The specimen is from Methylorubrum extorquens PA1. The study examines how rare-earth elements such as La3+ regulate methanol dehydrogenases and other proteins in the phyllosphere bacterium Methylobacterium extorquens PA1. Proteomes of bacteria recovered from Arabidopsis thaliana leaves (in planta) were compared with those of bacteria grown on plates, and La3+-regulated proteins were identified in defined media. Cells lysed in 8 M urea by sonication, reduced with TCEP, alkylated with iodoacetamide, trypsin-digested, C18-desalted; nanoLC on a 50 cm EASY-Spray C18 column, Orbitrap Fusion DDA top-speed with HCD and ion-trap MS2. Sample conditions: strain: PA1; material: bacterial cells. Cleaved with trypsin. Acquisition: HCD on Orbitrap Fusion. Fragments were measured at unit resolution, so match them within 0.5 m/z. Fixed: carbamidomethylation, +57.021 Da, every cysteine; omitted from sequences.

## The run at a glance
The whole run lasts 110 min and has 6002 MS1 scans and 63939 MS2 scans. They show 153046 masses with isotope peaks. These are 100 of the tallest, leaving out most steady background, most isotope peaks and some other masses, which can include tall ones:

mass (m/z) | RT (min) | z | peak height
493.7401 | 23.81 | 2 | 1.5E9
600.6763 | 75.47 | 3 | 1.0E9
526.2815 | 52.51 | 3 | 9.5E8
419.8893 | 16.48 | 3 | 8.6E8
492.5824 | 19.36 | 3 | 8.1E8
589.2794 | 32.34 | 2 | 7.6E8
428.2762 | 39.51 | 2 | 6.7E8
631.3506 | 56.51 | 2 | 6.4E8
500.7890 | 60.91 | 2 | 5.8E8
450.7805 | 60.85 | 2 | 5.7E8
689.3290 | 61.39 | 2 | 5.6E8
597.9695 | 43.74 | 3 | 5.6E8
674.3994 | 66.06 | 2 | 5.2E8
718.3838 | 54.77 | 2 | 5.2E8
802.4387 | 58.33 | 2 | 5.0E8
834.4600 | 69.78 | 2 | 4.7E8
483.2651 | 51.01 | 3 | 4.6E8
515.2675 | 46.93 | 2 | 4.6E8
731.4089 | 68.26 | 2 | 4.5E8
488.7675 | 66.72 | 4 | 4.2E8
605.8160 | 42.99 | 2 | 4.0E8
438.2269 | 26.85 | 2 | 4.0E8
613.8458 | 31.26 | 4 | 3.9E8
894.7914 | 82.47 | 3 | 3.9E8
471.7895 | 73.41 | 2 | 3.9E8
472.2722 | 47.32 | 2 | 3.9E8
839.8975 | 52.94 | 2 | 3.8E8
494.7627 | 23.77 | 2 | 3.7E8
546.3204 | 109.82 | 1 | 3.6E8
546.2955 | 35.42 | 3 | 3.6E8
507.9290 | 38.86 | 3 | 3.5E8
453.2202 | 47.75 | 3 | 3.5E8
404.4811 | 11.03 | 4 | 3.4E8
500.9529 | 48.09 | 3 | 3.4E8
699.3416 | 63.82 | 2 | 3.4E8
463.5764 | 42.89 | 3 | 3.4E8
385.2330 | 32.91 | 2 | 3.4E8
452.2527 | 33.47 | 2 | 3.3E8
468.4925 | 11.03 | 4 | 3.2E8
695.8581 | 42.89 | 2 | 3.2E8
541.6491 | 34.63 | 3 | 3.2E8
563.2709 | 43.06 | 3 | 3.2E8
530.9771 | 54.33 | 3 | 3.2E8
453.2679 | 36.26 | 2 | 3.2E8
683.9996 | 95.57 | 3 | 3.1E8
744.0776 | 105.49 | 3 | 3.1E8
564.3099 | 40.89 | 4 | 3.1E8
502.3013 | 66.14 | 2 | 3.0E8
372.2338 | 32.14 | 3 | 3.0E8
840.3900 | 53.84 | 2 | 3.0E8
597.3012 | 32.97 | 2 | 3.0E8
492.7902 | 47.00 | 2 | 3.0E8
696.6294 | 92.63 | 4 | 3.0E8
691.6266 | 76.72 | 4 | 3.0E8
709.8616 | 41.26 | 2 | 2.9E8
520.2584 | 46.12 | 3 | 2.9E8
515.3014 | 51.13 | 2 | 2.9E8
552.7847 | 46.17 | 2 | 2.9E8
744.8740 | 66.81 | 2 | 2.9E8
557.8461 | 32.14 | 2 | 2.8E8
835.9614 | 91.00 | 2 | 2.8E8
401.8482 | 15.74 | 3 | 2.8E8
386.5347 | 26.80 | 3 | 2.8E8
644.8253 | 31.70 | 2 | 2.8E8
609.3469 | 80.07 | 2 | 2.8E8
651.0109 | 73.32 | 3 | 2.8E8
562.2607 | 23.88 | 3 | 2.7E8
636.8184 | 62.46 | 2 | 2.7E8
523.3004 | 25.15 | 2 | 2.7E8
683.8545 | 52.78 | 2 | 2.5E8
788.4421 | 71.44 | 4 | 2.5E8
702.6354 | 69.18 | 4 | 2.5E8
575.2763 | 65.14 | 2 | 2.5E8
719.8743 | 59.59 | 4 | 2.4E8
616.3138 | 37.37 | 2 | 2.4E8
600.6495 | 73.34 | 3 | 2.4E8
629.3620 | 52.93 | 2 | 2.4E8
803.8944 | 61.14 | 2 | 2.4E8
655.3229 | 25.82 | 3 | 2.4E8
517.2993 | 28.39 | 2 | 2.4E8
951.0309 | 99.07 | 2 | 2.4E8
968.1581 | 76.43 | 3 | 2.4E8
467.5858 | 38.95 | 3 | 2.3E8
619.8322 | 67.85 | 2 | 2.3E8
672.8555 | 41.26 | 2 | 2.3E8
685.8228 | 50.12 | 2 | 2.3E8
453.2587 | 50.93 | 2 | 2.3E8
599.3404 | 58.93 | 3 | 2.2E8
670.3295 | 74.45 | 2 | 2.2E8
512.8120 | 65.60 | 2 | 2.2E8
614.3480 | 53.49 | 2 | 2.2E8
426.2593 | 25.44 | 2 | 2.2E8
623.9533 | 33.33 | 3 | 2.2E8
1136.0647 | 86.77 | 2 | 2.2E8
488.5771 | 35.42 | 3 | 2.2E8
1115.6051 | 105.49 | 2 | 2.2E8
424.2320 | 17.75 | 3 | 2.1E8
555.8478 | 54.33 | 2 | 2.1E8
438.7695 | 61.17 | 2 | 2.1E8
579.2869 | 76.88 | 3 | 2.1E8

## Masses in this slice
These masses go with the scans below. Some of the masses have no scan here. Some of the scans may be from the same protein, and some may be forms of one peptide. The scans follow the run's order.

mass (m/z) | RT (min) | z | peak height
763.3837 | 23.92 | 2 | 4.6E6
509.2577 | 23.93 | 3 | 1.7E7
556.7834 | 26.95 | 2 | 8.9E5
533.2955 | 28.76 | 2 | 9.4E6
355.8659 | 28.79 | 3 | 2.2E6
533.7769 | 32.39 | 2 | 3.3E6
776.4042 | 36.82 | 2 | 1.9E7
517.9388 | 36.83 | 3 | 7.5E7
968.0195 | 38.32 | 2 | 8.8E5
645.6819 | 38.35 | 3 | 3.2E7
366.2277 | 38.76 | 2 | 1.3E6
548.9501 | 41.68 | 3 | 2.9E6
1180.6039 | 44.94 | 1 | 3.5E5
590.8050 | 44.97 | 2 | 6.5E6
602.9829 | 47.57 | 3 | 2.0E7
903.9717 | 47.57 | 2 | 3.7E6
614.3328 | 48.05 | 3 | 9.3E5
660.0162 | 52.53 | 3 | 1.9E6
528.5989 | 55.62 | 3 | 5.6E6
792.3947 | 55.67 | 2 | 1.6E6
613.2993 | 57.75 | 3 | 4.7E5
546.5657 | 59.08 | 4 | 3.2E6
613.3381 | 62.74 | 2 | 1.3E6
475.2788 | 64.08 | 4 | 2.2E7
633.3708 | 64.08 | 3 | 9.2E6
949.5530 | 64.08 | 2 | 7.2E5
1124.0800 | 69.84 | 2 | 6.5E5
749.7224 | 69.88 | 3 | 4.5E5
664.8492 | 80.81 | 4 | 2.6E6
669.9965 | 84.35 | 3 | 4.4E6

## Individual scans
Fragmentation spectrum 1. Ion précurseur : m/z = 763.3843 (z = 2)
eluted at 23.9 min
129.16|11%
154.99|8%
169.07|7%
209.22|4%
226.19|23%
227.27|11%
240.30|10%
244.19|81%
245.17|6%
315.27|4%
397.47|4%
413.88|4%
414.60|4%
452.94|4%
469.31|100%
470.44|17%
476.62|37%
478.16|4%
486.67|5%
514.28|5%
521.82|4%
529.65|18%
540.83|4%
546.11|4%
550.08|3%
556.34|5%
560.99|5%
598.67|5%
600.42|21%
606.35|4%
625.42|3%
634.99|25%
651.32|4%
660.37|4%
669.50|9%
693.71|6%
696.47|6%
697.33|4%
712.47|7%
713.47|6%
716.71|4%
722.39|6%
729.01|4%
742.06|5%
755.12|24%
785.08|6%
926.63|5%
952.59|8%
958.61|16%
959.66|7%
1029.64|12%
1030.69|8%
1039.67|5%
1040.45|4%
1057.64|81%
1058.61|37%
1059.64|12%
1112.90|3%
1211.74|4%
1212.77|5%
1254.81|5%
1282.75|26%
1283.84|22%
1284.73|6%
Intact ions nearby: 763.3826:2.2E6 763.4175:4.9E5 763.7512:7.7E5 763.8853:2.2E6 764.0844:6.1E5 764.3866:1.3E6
Peak annotations:
  129.16 y(1)-H2O
  226.19 y(2)-H2O
  240.30 b(3)-H2O
  244.19 y(2)
  315.27 y(3)
  469.31 y(5)
  470.44 y(5) isotope
  529.65 b(11) 2+
  600.42 b(6)
  625.42 y(7)
  634.99 y(13) 2+
  696.47 y(8)
  926.63 y(10)
  958.61 b(10)
  959.66 b(10) isotope
  1029.64 a(11)
  1039.67 b(11)-H2O
  1057.64 b(11)
  1058.61 b(11) isotope
  1211.74 b(13)
  1254.81 a(14)
  1282.75 b(14)
  1283.84 b(14) isotope
Peptide call: AADRADTEAGVPGAPK (confidence 0.99)

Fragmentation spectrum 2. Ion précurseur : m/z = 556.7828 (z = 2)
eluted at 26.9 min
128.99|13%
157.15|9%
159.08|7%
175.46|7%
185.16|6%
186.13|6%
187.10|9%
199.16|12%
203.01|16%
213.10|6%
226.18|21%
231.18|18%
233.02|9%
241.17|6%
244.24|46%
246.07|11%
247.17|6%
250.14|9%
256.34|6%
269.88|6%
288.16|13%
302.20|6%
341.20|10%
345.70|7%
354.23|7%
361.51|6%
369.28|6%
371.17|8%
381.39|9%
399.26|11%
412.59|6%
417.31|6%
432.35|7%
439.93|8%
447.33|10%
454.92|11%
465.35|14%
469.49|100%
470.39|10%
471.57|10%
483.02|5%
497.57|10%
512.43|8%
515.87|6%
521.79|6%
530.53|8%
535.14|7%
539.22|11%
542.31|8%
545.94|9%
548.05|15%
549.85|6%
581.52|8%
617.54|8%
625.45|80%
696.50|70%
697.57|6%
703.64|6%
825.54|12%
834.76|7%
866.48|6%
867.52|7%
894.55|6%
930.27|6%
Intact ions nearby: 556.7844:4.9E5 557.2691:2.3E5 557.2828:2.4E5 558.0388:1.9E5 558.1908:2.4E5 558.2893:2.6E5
Relative to scan 1, the neutral mass is about 413.20 Da lighter. Shared peaks include scan 1's y(2), y(5), y(7) and y(8). Moved by the same mass: scan 1's b(6) to 187.10 (b(2) here).
Peak annotations:
  159.08 a(2)
  187.10 b(2)
  226.18 y(2)-H2O
  244.24 y(2)
  288.16 b(3)
  354.23 y(4)-H2O
  399.26 b(4)-H2O
  417.31 b(4)
  469.49 y(5)
  470.39 y(5) isotope
  548.05 prec-H2O 2+
  625.45 y(7)
  696.50 y(8)
  697.57 y(8) isotope
  825.54 y(9)
Peptide call: ADTEAGVPGAPK (confidence 0.99)

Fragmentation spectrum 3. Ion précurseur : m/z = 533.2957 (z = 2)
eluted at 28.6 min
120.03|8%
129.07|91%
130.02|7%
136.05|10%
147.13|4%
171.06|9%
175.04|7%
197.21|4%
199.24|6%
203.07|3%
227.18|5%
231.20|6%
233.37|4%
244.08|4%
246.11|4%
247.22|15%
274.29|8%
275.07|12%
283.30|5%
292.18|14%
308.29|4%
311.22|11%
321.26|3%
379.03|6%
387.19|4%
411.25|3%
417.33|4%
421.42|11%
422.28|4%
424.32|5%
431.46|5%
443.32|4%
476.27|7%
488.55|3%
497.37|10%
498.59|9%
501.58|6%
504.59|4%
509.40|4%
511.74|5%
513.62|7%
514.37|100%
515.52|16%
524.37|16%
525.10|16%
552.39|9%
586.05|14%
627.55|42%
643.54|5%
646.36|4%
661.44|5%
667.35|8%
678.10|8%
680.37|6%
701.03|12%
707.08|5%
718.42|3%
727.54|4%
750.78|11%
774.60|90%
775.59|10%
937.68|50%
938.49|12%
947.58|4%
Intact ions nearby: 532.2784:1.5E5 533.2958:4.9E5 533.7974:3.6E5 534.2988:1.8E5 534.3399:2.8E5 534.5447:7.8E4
Peak annotations:
  136.05 immonium Y
  175.04 y(1)
  274.29 b(2)-H2O
  275.07 b(2)-NH3
  292.18 b(2)
  411.25 a(3)
  417.33 y(3)
  421.42 b(3)-H2O
  497.37 y(4)-NH3
  514.37 y(4)
  515.52 y(4) isotope
  524.37 prec-H2O 2+
  552.39 b(4)
  627.55 y(5)
  774.60 y(6)
  775.59 y(6) isotope
  937.68 y(7)
  938.49 y(7) isotope
Peptide call: KYFLPNQR (confidence 0.99)

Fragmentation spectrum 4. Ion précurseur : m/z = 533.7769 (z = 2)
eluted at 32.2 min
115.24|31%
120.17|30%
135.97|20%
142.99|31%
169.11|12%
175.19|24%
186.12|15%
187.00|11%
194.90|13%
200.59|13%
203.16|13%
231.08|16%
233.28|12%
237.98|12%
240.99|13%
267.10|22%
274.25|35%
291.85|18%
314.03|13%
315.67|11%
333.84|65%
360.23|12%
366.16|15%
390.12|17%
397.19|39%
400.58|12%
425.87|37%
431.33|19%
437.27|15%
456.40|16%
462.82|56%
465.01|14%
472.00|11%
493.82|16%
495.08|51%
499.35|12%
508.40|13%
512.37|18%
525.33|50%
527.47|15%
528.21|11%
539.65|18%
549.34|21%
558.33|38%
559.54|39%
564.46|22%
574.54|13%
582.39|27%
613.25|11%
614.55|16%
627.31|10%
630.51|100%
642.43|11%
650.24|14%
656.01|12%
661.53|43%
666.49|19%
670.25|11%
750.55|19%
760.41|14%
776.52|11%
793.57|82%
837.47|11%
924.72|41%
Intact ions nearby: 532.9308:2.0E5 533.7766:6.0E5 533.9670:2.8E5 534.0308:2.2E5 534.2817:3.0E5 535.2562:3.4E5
Peak annotations:
  115.24 a(1)
  142.99 b(1)
  175.19 y(1)
  274.25 b(2)
  360.23 y(3)
  431.33 y(4)
  437.27 b(3)
  462.82 y(8) 2+
  508.40 b(4)
  559.54 y(5)
  630.51 y(6)
  776.52 y(7)-NH3
  793.57 y(7)
  924.72 y(8)
Peptide call: [+43.0058]-VMYAQAGKR (confidence 0.90)

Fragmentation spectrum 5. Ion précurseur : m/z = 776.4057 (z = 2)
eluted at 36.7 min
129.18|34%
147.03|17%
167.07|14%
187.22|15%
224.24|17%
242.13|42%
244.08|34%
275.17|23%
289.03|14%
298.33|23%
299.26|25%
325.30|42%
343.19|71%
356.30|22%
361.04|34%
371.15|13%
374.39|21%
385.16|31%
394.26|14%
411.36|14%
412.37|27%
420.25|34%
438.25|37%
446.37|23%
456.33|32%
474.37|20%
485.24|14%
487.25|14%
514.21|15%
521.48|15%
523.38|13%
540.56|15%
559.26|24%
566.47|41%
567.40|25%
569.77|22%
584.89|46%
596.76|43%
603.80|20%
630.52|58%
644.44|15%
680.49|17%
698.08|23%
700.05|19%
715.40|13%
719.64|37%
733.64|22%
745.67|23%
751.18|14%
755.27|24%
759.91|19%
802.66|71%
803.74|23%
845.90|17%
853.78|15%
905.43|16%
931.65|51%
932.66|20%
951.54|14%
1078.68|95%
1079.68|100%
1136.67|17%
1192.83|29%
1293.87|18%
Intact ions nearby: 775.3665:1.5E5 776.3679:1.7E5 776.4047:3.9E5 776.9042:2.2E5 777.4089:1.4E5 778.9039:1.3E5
Peak annotations:
  129.18 y(1)-H2O
  147.03 y(1)
  242.13 b(3)-H2O
  275.17 y(2)
  343.19 b(4)-H2O
  356.30 y(3)-H2O
  361.04 b(4)
  374.39 y(3)
  446.37 a(5)
  456.33 b(5)-H2O
  474.37 b(5)
  559.26 y(5)
  596.76 y(11) 2+
  630.52 y(6)
  745.67 y(7)
  802.66 y(8)
  803.74 y(8) isotope
  931.65 y(9)
  932.66 y(9) isotope
  1078.68 y(10)
Peptide call: GTTTLFEGDAANVKK (confidence 0.99)

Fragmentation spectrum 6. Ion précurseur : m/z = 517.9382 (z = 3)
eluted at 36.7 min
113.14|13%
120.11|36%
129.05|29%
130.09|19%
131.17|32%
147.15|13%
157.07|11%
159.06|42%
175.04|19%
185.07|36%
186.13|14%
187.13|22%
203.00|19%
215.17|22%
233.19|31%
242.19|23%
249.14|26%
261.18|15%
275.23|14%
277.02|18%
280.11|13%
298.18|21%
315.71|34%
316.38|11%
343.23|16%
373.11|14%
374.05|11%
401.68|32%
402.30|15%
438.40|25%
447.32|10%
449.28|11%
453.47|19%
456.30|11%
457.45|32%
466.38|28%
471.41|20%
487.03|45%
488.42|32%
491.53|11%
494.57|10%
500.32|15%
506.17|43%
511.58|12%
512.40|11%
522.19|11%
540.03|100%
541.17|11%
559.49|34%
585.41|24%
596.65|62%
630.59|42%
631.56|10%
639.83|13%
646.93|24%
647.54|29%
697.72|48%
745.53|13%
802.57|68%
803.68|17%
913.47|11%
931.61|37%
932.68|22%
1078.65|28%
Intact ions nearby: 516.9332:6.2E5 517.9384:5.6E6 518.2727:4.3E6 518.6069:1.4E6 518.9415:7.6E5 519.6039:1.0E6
Same neutral mass as scan 5, in a different charge state and at about the same time. Recurring here: that scan's y(2), y(5), y(6), y(7), y(8), y(9), y(10) and y(11) 2+.
Peak annotations:
  120.11 immonium F
  131.17 a(2)
  147.15 y(1)
  159.06 b(2)
  242.19 b(3)-H2O
  275.23 y(2)
  315.71 y(6) 2+
  343.23 b(4)-H2O
  401.68 y(8) 2+
  456.30 b(5)-H2O
  466.38 y(9) 2+
  471.41 y(4)-NH3
  488.42 y(4)
  540.03 y(10) 2+
  559.49 y(5)
  596.65 y(11) 2+
  630.59 y(6)
  631.56 y(6) isotope
  646.93 y(12) 2+
  697.72 y(13) 2+
  745.53 y(7)
  802.57 y(8)
  803.68 y(8) isotope
  931.61 y(9)
  932.68 y(9) isotope
  1078.65 y(10)
Peptide call: GTTTLFEGDAANVKK (confidence 0.99)

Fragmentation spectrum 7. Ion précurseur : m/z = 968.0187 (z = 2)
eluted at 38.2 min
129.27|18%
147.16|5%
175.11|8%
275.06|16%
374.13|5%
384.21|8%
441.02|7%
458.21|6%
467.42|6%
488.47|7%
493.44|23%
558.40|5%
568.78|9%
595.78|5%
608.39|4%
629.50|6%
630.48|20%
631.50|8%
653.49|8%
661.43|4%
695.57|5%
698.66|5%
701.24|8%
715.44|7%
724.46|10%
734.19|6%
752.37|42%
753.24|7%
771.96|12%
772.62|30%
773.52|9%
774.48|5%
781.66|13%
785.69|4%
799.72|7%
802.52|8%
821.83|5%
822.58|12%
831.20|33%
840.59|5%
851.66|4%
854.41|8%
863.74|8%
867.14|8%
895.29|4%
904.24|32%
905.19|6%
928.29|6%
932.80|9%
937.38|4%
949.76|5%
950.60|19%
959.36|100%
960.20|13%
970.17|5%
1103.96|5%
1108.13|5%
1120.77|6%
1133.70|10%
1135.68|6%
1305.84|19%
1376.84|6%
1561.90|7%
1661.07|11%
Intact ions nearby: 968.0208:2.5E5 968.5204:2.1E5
Against scan 5, the neutral mass is about 383.23 Da heavier. Recurring here: that scan's y(1), y(2), y(6) and y(8).
Peak annotations:
  129.27 y(1)-H2O
  147.16 y(1)
  275.06 y(2)
  384.21 b(3)
  488.47 y(4)
  630.48 y(6)
  631.50 y(6) isotope
  653.49 b(12) 2+
  724.46 b(14) 2+
  772.62 b(15)-H2O 2+
  781.66 b(15) 2+
  802.52 y(8)
  831.20 b(16) 2+
  840.59 b(8)-NH3
  854.41 y(16) 2+
  959.36 prec-H2O 2+
  1133.70 b(10)
  1305.84 b(12)
  1561.90 b(15)
  1661.07 b(16)
Peptide call: NLRGTTTLFEGDAANVKK (confidence 0.99)

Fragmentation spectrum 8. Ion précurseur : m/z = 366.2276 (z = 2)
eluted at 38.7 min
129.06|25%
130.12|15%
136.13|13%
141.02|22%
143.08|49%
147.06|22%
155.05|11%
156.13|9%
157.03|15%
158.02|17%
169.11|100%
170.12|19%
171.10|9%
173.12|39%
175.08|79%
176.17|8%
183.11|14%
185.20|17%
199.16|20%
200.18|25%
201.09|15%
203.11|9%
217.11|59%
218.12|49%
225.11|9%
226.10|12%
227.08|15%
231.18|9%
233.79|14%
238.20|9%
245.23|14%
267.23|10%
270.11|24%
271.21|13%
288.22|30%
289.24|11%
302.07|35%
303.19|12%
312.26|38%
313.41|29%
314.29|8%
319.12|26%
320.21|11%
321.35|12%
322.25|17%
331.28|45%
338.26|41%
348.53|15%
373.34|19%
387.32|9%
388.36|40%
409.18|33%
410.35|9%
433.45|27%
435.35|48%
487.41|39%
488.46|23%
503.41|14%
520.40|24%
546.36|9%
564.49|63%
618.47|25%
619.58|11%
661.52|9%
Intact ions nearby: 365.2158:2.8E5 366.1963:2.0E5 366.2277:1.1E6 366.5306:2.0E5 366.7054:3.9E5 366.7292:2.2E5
Peak annotations:
  147.06 y(1)
  200.18 y(2)-H2O
  217.11 a(2)
  245.23 b(2)
  331.28 y(3)
  388.36 y(4)
  487.41 y(5)
  618.47 y(6)
  619.58 y(6) isotope
Peptide call: IMVGLAK (confidence 0.99)

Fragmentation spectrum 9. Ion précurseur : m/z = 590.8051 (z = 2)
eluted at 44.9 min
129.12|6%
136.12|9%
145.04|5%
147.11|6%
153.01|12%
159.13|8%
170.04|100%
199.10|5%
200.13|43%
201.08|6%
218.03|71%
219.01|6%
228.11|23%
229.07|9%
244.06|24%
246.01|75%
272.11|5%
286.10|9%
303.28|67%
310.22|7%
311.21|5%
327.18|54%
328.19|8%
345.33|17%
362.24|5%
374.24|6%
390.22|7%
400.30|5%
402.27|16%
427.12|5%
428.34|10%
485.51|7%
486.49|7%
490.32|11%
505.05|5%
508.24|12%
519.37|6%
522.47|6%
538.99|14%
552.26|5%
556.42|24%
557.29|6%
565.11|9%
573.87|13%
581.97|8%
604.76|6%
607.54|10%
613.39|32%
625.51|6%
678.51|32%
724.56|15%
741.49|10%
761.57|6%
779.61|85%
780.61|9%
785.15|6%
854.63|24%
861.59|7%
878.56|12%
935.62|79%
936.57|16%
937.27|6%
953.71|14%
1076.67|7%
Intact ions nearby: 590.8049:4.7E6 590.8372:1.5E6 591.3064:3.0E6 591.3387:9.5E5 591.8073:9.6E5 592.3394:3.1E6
Peak annotations:
  129.12 y(1)-H2O
  136.12 immonium Y
  147.11 y(1)
  218.03 a(2)
  228.11 b(2)-H2O
  244.06 y(2)
  246.01 b(2)
  286.10 b(3)-NH3
  303.28 b(3)
  345.33 y(3)
  374.24 a(4)
  390.22 y(7) 2+
  402.27 b(4)
  490.32 y(4)-H2O
  508.24 y(4)
  556.42 b(6)-H2O
  581.97 prec-H2O 2+
  607.54 y(5)
  678.51 y(6)
  761.57 y(7)-H2O
  779.61 y(7)
  780.61 y(7) isotope
  861.59 y(8)-NH3
  878.56 y(8)
  935.62 y(9)
  936.57 y(9) isotope
Peptide call: NMGVTAVYTPK (confidence 0.99)

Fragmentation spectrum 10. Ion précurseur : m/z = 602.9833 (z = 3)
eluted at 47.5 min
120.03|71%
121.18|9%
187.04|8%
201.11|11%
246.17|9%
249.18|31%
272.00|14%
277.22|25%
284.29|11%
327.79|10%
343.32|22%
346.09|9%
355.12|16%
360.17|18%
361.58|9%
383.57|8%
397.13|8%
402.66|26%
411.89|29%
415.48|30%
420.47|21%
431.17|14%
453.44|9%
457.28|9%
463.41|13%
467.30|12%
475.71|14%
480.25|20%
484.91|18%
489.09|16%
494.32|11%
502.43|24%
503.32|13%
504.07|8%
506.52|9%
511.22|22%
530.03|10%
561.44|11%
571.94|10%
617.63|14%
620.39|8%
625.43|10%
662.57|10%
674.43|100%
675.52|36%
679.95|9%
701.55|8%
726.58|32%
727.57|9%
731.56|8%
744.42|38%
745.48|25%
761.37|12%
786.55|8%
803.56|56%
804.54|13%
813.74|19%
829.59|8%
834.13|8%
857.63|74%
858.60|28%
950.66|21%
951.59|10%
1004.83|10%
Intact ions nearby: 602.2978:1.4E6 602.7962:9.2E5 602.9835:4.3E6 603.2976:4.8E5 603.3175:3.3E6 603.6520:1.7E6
Compared with scan 7, this peptide measures about 128.09 Da lighter. Moved by the same mass: scan 7's y(4) to 360.17 (y(3) here), y(6) to 502.43 (y(5) here), y(8) to 674.43 (y(7) here).
Peak annotations:
  120.03 immonium F
  246.17 y(2)
  272.00 b(5) 2+
  343.32 y(3)-NH3
  360.17 y(3)
  402.66 y(8) 2+
  420.47 b(8)-H2O 2+
  475.71 y(9) 2+
  502.43 y(5)
  617.63 y(6)
  625.43 b(6)-H2O
  674.43 y(7)
  675.52 y(7) isotope
  726.58 b(7)-H2O
  727.57 b(7)-H2O isotope
  744.42 b(7)
  786.55 y(8)-NH3
  803.56 y(8)
  804.54 y(8) isotope
  829.59 a(8)
  857.63 b(8)
  858.60 b(8) isotope
  950.66 y(9)
  951.59 y(9) isotope
  1004.83 b(9)
Peptide call: NLRGTTTLFEGDAANVK (confidence 0.99)

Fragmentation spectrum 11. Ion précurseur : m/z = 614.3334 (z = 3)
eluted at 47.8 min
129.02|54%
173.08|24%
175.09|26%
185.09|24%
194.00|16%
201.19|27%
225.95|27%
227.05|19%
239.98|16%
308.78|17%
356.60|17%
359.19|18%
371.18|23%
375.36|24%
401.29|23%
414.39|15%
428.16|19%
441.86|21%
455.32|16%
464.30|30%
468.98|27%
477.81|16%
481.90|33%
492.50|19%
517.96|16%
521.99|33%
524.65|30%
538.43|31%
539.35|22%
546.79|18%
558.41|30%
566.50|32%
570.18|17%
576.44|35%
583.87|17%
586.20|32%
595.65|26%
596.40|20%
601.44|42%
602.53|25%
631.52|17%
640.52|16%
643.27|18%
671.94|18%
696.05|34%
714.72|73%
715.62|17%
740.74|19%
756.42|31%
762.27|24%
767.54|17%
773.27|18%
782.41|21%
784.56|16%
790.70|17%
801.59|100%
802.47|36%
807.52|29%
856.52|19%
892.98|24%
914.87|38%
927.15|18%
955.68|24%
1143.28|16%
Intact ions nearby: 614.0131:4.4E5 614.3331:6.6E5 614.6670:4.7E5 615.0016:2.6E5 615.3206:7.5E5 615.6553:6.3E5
Peak annotations:
  175.09 y(1)
  359.19 y(3)
  401.29 y(7) 2+
  455.32 b(8)-H2O 2+
  464.30 b(8) 2+
  596.40 b(5)-H2O
  601.44 y(5)
  671.94 y(12) 2+
  714.72 y(6)
  715.62 y(6) isotope
  801.59 y(7)
  802.47 y(7) isotope
  856.52 b(7)
  914.87 y(8)
Peptide call: KQIEDQNALSINQALR (confidence 0.99)

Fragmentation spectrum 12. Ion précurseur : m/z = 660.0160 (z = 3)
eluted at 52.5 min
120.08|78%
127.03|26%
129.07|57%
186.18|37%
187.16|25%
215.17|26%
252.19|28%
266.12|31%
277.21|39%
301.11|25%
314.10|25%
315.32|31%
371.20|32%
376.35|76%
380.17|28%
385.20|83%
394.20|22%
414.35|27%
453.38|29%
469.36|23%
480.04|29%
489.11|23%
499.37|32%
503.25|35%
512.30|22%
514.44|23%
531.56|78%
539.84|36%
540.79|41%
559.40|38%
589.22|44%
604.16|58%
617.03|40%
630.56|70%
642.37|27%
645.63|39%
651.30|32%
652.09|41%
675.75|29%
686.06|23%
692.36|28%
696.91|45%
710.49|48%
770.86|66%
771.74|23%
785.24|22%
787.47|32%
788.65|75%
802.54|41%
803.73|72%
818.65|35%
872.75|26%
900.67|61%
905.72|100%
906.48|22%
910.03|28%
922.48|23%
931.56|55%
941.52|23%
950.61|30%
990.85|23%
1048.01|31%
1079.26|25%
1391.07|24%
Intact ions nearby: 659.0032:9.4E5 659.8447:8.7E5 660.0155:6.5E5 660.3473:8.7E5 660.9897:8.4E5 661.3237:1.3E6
Peak annotations:
  120.08 immonium F
  394.20 b(7) 2+
  499.37 y(14) 3+
  539.84 y(10) 2+
  559.40 y(5)
  589.22 b(10) 2+
  630.56 y(6)
  710.49 b(13) 2+
  787.47 b(7)
  802.54 y(8)
  900.67 b(8)
  931.56 y(9)
Peptide call: [+43.0058]-NLRGTTTLFEGDAANVKK (confidence 0.50); other (confidence 0.50)

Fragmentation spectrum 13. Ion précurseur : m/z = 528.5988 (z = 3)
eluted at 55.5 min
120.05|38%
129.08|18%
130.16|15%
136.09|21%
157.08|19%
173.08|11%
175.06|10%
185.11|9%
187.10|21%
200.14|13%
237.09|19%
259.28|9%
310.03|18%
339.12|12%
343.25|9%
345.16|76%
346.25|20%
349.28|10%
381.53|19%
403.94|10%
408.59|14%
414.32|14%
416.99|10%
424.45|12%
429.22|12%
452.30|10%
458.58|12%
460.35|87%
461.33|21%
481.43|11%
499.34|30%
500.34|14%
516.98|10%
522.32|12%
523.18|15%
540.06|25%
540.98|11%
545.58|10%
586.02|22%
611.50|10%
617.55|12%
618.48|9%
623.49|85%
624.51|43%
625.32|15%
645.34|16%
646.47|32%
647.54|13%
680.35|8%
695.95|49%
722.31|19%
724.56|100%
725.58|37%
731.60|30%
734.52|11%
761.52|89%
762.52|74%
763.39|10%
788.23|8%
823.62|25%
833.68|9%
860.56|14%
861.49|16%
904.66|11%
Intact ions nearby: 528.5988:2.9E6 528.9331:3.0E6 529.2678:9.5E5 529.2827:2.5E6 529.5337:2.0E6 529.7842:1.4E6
Peak annotations:
  120.05 immonium F
  136.09 immonium Y
  343.25 b(3)
  381.53 b(7) 2+
  460.35 y(4)
  461.33 y(4) isotope
  481.43 b(9) 2+ or b(5)-H2O
  499.34 b(5)
  623.49 y(5)
  624.51 y(5) isotope
  646.47 b(6)
  647.54 b(6) isotope
  724.56 y(6)
  725.58 y(6) isotope
  761.52 b(7)
  823.62 y(7)
  860.56 b(8)
Peptide call: ARDVGFDVTYDGIR (confidence 0.99)

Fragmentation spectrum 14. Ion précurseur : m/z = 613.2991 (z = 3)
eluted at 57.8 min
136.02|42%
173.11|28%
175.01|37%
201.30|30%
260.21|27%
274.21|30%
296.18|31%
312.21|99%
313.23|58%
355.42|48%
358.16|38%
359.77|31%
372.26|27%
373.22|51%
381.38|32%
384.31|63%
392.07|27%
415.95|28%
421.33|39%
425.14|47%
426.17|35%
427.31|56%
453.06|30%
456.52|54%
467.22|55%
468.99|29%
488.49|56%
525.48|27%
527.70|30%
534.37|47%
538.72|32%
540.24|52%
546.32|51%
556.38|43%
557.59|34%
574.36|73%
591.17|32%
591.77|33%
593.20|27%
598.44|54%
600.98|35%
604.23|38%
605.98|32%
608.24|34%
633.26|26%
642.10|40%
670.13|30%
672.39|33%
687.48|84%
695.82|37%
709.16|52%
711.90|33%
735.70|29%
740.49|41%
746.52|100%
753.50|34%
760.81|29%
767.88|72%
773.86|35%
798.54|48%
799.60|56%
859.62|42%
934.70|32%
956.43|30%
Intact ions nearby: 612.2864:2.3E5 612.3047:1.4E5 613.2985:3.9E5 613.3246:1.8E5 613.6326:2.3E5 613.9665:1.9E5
Peak annotations:
  312.21 y(2)
  427.31 y(3)
  574.36 y(4)
  633.26 b(11) 2+
  687.48 y(5)
  740.49 y(12) 2+
  746.52 b(7)
Peptide call: SDRTQASIEYLFDHR (confidence 0.99)

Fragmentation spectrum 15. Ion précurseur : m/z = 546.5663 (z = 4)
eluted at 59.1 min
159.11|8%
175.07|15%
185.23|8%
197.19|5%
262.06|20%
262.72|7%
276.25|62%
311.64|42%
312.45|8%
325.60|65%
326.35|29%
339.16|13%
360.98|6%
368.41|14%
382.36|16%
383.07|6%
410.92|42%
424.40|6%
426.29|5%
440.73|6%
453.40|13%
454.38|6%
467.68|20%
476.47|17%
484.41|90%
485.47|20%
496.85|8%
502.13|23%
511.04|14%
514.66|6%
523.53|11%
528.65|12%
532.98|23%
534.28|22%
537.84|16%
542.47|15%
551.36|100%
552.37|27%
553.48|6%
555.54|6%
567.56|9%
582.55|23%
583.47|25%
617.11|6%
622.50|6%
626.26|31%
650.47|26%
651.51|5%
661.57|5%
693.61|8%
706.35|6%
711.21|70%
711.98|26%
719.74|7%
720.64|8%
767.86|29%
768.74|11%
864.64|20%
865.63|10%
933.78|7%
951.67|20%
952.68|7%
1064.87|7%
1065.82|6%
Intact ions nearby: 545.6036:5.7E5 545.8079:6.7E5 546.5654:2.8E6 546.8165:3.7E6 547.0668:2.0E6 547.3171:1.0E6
Peak annotations:
  175.07 y(1)
  276.25 b(5) 2+
  325.60 b(6) 2+
  360.98 y(6) 2+
  382.36 b(7) 2+
  410.92 b(8) 2+
  476.47 y(9) 2+
  484.41 y(4)
  485.47 y(4) isotope
  511.04 b(10) 2+
  532.98 y(10) 2+
  542.47 prec-H2O 4+
  551.36 b(5)
  552.37 b(5) isotope
  567.56 b(17) 3+
  582.55 y(11) 2+
  583.47 y(5)
  622.50 a(6)
  626.26 y(12) 2+
  650.47 b(6)
  711.21 y(14) 2+
  720.64 y(6)
  767.86 y(15) 2+
  864.64 y(8)
  865.63 y(8) isotope
  951.67 y(9)
  952.68 y(9) isotope
Peptide call: ERGAHVIGLSVLSGSHVPLVR (confidence 0.99)

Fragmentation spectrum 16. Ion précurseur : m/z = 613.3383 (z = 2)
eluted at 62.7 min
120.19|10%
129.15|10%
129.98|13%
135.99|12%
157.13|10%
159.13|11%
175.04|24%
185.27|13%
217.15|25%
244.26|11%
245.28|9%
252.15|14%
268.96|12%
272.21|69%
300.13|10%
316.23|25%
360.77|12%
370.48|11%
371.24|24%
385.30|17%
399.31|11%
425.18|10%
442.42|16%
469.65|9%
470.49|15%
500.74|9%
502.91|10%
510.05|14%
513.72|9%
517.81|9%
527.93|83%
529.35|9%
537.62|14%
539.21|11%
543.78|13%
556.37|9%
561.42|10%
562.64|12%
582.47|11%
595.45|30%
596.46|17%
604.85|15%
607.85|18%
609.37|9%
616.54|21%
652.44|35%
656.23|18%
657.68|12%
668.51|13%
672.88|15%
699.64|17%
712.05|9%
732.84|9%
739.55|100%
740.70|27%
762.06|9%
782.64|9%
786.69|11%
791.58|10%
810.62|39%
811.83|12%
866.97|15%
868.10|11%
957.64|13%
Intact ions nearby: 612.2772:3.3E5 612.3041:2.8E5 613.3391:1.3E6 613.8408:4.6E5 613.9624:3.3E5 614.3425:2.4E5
Peak annotations:
  120.19 immonium F
  157.13 y(1)-H2O
  175.04 y(1)
  252.15 b(3)-NH3
  272.21 y(2)
  370.48 y(7) 2+
  385.30 y(3)
  527.93 y(10) 2+
  556.37 y(11) 2+ or b(6)-H2O
  595.45 y(5)
  652.44 y(6)
  739.55 y(7)
  740.70 y(7) isotope
  810.62 y(8)
  957.64 y(9)
Peptide call: NGPFASGPLIPR (confidence 0.99)

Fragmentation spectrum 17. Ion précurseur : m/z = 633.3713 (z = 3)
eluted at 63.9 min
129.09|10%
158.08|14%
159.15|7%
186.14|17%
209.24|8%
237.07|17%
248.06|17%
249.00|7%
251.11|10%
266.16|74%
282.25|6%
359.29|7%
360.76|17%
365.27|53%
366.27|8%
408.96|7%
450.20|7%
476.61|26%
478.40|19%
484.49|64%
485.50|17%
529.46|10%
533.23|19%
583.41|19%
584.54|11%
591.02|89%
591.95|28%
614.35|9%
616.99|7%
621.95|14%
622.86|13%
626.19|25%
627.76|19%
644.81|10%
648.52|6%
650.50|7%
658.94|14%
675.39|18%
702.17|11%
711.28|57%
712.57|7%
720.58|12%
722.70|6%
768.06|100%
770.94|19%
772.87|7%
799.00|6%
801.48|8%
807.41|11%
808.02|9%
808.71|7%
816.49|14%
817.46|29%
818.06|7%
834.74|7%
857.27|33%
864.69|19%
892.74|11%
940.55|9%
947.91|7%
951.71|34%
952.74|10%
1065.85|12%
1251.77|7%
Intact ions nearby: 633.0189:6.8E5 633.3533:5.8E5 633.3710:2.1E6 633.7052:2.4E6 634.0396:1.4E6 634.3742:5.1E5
Against scan 15, the neutral mass is about 285.14 Da lighter. The peaks in common include scan 15's y(6), y(6) 2+, y(8), y(9), y(9) 2+, y(10) 2+, y(12) 2+ and y(14) 2+. Shifted by that mass: that scan's b(5) to 266.16 (b(3) here), b(6) to 365.27 (b(4) here).
Peak annotations:
  129.09 b(2)
  266.16 b(3)
  360.76 y(6) 2+
  365.27 b(4)
  366.27 b(4) isotope
  408.96 b(9)-H2O 2+
  476.61 y(9) 2+
  478.40 b(5)
  484.49 y(4)
  485.50 y(4) isotope
  533.23 y(10) 2+
  583.41 y(5)
  591.02 y(17) 3+
  616.99 y(12)-H2O 2+
  626.19 y(12) 2+
  627.76 prec-H2O 3+
  648.52 b(7)
  702.17 y(14)-H2O 2+
  711.28 y(14) 2+
  720.58 y(6)
  807.41 y(7)
  817.46 y(16) 2+
  834.74 b(9)
  864.69 y(8)
  947.91 b(10)
  951.71 y(9)
  952.74 y(9) isotope
Peptide call: GAHVIGLSVLSGSHVPLVR (confidence 0.99)

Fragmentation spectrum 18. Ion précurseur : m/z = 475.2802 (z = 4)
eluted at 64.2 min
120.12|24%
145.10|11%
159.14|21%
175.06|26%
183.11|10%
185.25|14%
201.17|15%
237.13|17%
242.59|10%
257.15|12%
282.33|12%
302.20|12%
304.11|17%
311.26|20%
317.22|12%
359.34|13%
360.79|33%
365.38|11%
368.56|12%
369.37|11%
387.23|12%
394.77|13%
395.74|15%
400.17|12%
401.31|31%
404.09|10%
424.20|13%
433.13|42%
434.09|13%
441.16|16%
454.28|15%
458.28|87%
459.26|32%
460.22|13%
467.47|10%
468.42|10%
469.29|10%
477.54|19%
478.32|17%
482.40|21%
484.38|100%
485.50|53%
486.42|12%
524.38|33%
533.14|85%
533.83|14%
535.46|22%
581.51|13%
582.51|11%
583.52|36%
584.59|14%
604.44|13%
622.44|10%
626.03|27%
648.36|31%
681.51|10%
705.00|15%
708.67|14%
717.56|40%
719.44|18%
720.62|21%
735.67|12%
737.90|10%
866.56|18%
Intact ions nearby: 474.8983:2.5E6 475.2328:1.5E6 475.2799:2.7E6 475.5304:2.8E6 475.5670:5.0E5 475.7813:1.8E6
Same neutral mass as scan 17, in a different charge state and at about the same time. Shared peaks include scan 17's b(4), b(7), y(4), y(5), y(6), y(6) 2+, y(10) 2+ and y(12) 2+.
Peak annotations:
  175.06 y(1)
  183.11 b(4) 2+
  360.79 y(6) 2+
  365.38 b(4)
  368.56 b(8) 2+
  387.23 y(3)
  433.13 y(8) 2+
  484.38 y(4)
  533.14 y(10) 2+
  535.46 b(6)
  583.52 y(5)
  584.59 y(5) isotope
  626.03 y(12) 2+
  648.36 b(7)
  720.62 y(6)
Peptide call: GAHVIGLSVLSGSHVPLVR (confidence 0.99)

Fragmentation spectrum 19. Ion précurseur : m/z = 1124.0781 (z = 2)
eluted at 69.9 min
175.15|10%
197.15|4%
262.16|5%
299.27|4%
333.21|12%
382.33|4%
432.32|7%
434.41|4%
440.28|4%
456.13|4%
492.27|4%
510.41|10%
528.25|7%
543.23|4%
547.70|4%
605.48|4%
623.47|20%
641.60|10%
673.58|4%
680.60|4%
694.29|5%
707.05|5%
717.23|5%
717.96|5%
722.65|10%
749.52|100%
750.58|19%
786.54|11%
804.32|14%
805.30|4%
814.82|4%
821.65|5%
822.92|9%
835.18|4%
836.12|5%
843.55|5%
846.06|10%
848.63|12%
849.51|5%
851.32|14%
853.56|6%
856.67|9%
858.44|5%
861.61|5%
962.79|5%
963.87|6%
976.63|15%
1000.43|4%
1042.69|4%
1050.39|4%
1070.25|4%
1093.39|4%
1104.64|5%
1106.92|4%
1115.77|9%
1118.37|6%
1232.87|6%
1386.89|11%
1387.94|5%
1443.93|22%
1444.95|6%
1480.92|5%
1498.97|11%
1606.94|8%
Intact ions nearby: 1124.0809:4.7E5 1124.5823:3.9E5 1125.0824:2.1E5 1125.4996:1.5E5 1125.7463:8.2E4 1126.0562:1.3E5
Peak annotations:
  175.15 y(1)
  262.16 y(2)
  333.21 y(3)
  382.33 b(5)-H2O
  432.32 y(4)
  510.41 b(7)-H2O
  528.25 b(7)
  623.47 b(8)-H2O
  641.60 b(8)
  722.65 y(16) 2+
  749.52 y(7)
  750.58 y(7) isotope
  786.54 b(9)-H2O
  804.32 b(9) or y(17) 2+
  843.55 b(10)-H2O
  848.63 y(8)
  849.51 y(8) isotope
  861.61 b(10)
  976.63 y(10)
  1104.64 y(11)
  1232.87 y(13)
  1386.89 y(15)
  1387.94 y(15) isotope
  1443.93 y(16)
  1444.95 y(16) isotope
  1480.92 b(18)-H2O
  1498.97 b(18)
  1606.94 y(17)
Peptide call: GATLGGALYGPGGAQGAVPGYVASR (confidence 0.99)

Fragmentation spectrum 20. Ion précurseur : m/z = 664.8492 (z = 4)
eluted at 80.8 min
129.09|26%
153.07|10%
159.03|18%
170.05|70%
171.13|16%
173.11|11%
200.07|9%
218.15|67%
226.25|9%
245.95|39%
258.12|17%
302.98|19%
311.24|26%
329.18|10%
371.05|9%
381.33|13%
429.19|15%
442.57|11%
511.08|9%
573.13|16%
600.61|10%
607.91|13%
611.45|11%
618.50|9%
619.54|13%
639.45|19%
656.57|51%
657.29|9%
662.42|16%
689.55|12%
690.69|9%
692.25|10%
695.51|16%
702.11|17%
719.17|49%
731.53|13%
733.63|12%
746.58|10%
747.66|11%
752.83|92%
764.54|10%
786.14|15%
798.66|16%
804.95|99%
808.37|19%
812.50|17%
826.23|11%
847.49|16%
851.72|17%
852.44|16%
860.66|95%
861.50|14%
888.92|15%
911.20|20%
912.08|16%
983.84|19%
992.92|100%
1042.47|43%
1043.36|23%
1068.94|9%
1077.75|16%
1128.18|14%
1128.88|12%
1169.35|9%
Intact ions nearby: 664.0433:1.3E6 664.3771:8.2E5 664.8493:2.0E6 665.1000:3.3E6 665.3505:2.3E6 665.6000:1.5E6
Relative to scan 9, this peptide measures about 1475.77 Da heavier. Shared peaks include scan 9's b(2) and b(3). Shifted by that mass, divided by the ion's charge: that scan's y(7) 2+ to 1128.18 (y(20) 2+ here).
Peak annotations:
  129.09 y(1)-H2O
  200.07 y(2)-H2O
  218.15 y(2)
  245.95 b(2)
  302.98 b(3)
  371.05 y(4)-NH3
  607.91 y(16) 3+
  639.45 b(12) 2+
  719.17 y(19) 3+
  731.53 y(7)
  747.66 y(13) 2+
  752.83 y(20) 3+
  860.66 y(15) 2+
  911.20 y(16) 2+
  992.92 y(17) 2+
  1042.47 y(18) 2+
  1077.75 y(19) 2+
  1128.18 y(20) 2+
Peptide call: NMGVTAVYTPKDYELDKIMVGLAK (confidence 0.99)

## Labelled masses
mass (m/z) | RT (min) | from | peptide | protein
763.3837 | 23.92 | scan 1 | AADRADTEAGVPGAPK | Methylmalonyl-CoA mutase, large subunit (B7KYZ8)
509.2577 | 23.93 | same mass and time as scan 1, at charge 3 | AADRADTEAGVPGAPK | Methylmalonyl-CoA mutase, large subunit (B7KYZ8)
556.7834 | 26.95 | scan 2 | ADTEAGVPGAPK | Methylmalonyl-CoA mutase, large subunit (B7KYZ8)
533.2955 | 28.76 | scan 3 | KYFLPNQR | rpmI
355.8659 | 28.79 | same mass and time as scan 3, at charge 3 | KYFLPNQR | rpmI
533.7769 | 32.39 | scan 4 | [+43.0058]-VMYAQAGKR | rpmI
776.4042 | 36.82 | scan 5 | GTTTLFEGDAANVKK | rpmI
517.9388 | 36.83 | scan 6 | GTTTLFEGDAANVKK | rpmI
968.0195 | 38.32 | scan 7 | NLRGTTTLFEGDAANVKK | rpmI
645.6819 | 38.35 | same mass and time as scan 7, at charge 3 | NLRGTTTLFEGDAANVKK | rpmI
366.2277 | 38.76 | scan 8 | IMVGLAK | Methylmalonyl-CoA mutase, large subunit (B7KYZ8)
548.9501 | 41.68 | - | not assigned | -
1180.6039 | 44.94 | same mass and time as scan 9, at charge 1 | NMGVTAVYTPK | Methylmalonyl-CoA mutase, large subunit (B7KYZ8)
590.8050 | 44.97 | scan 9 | NMGVTAVYTPK | Methylmalonyl-CoA mutase, large subunit (B7KYZ8)
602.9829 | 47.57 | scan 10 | NLRGTTTLFEGDAANVK | rpmI
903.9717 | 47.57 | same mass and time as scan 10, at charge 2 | NLRGTTTLFEGDAANVK | rpmI
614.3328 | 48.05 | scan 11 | KQIEDQNALSINQALR | Putative TonB-dependent siderophore receptor (A0A2N9ALA0)
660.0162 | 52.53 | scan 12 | [+43.0058]-NLRGTTTLFEGDAANVKK (only a guess) | rpmI, if the peptide is right
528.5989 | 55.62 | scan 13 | ARDVGFDVTYDGIR | Methylmalonyl-CoA mutase, large subunit (B7KYZ8)
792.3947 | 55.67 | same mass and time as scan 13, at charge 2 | ARDVGFDVTYDGIR | Methylmalonyl-CoA mutase, large subunit (B7KYZ8)
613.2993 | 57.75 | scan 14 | SDRTQASIEYLFDHR | Putative TonB-dependent siderophore receptor (A0A2N9ALA0)
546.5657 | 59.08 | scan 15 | ERGAHVIGLSVLSGSHVPLVR | Methylmalonyl-CoA mutase, large subunit (B7KYZ8)
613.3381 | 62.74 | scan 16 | NGPFASGPLIPR | Putative TonB-dependent siderophore receptor (A0A2N9ALA0)
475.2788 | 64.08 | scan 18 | GAHVIGLSVLSGSHVPLVR | Methylmalonyl-CoA mutase, large subunit (B7KYZ8)
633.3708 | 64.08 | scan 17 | GAHVIGLSVLSGSHVPLVR | Methylmalonyl-CoA mutase, large subunit (B7KYZ8)
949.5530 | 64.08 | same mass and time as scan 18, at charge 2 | GAHVIGLSVLSGSHVPLVR | Methylmalonyl-CoA mutase, large subunit (B7KYZ8)
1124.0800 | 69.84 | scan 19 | GATLGGALYGPGGAQGAVPGYVASR | Putative TonB-dependent siderophore receptor (A0A2N9ALA0)
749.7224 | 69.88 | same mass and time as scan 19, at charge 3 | GATLGGALYGPGGAQGAVPGYVASR | Putative TonB-dependent siderophore receptor (A0A2N9ALA0)
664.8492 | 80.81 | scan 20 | NMGVTAVYTPKDYELDKIMVGLAK | Methylmalonyl-CoA mutase, large subunit (B7KYZ8)
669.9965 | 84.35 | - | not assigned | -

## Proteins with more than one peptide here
- Scans 1, 2, 8, 9, 13, 15, 17, 18 and 20: 8 peptides of Methylmalonyl-CoA mutase, large subunit (Mchl_0334, B7KYZ8, Methylorubrum extorquens). These scans cover residues 554-567, 579-599, 631-654 and 664-679 of its 688 residues.
- Scans 3, 4, 5, 6, 7 and 10: 5 peptides of Large ribosomal subunit protein bL35 (rpmI, A9W370, Methylorubrum extorquens). These scans cover residues 22-30 and 43-67 of its 67 residues. Scan 12 may belong here too.
- Scans 11, 14, 16 and 19: 4 peptides of Putative TonB-dependent siderophore receptor (TK0001_1338, A0A2N9ALA0, Methylorubrum extorquens). These scans cover residues 61-85, 109-124, 335-349 and 380-391 of its 785 residues.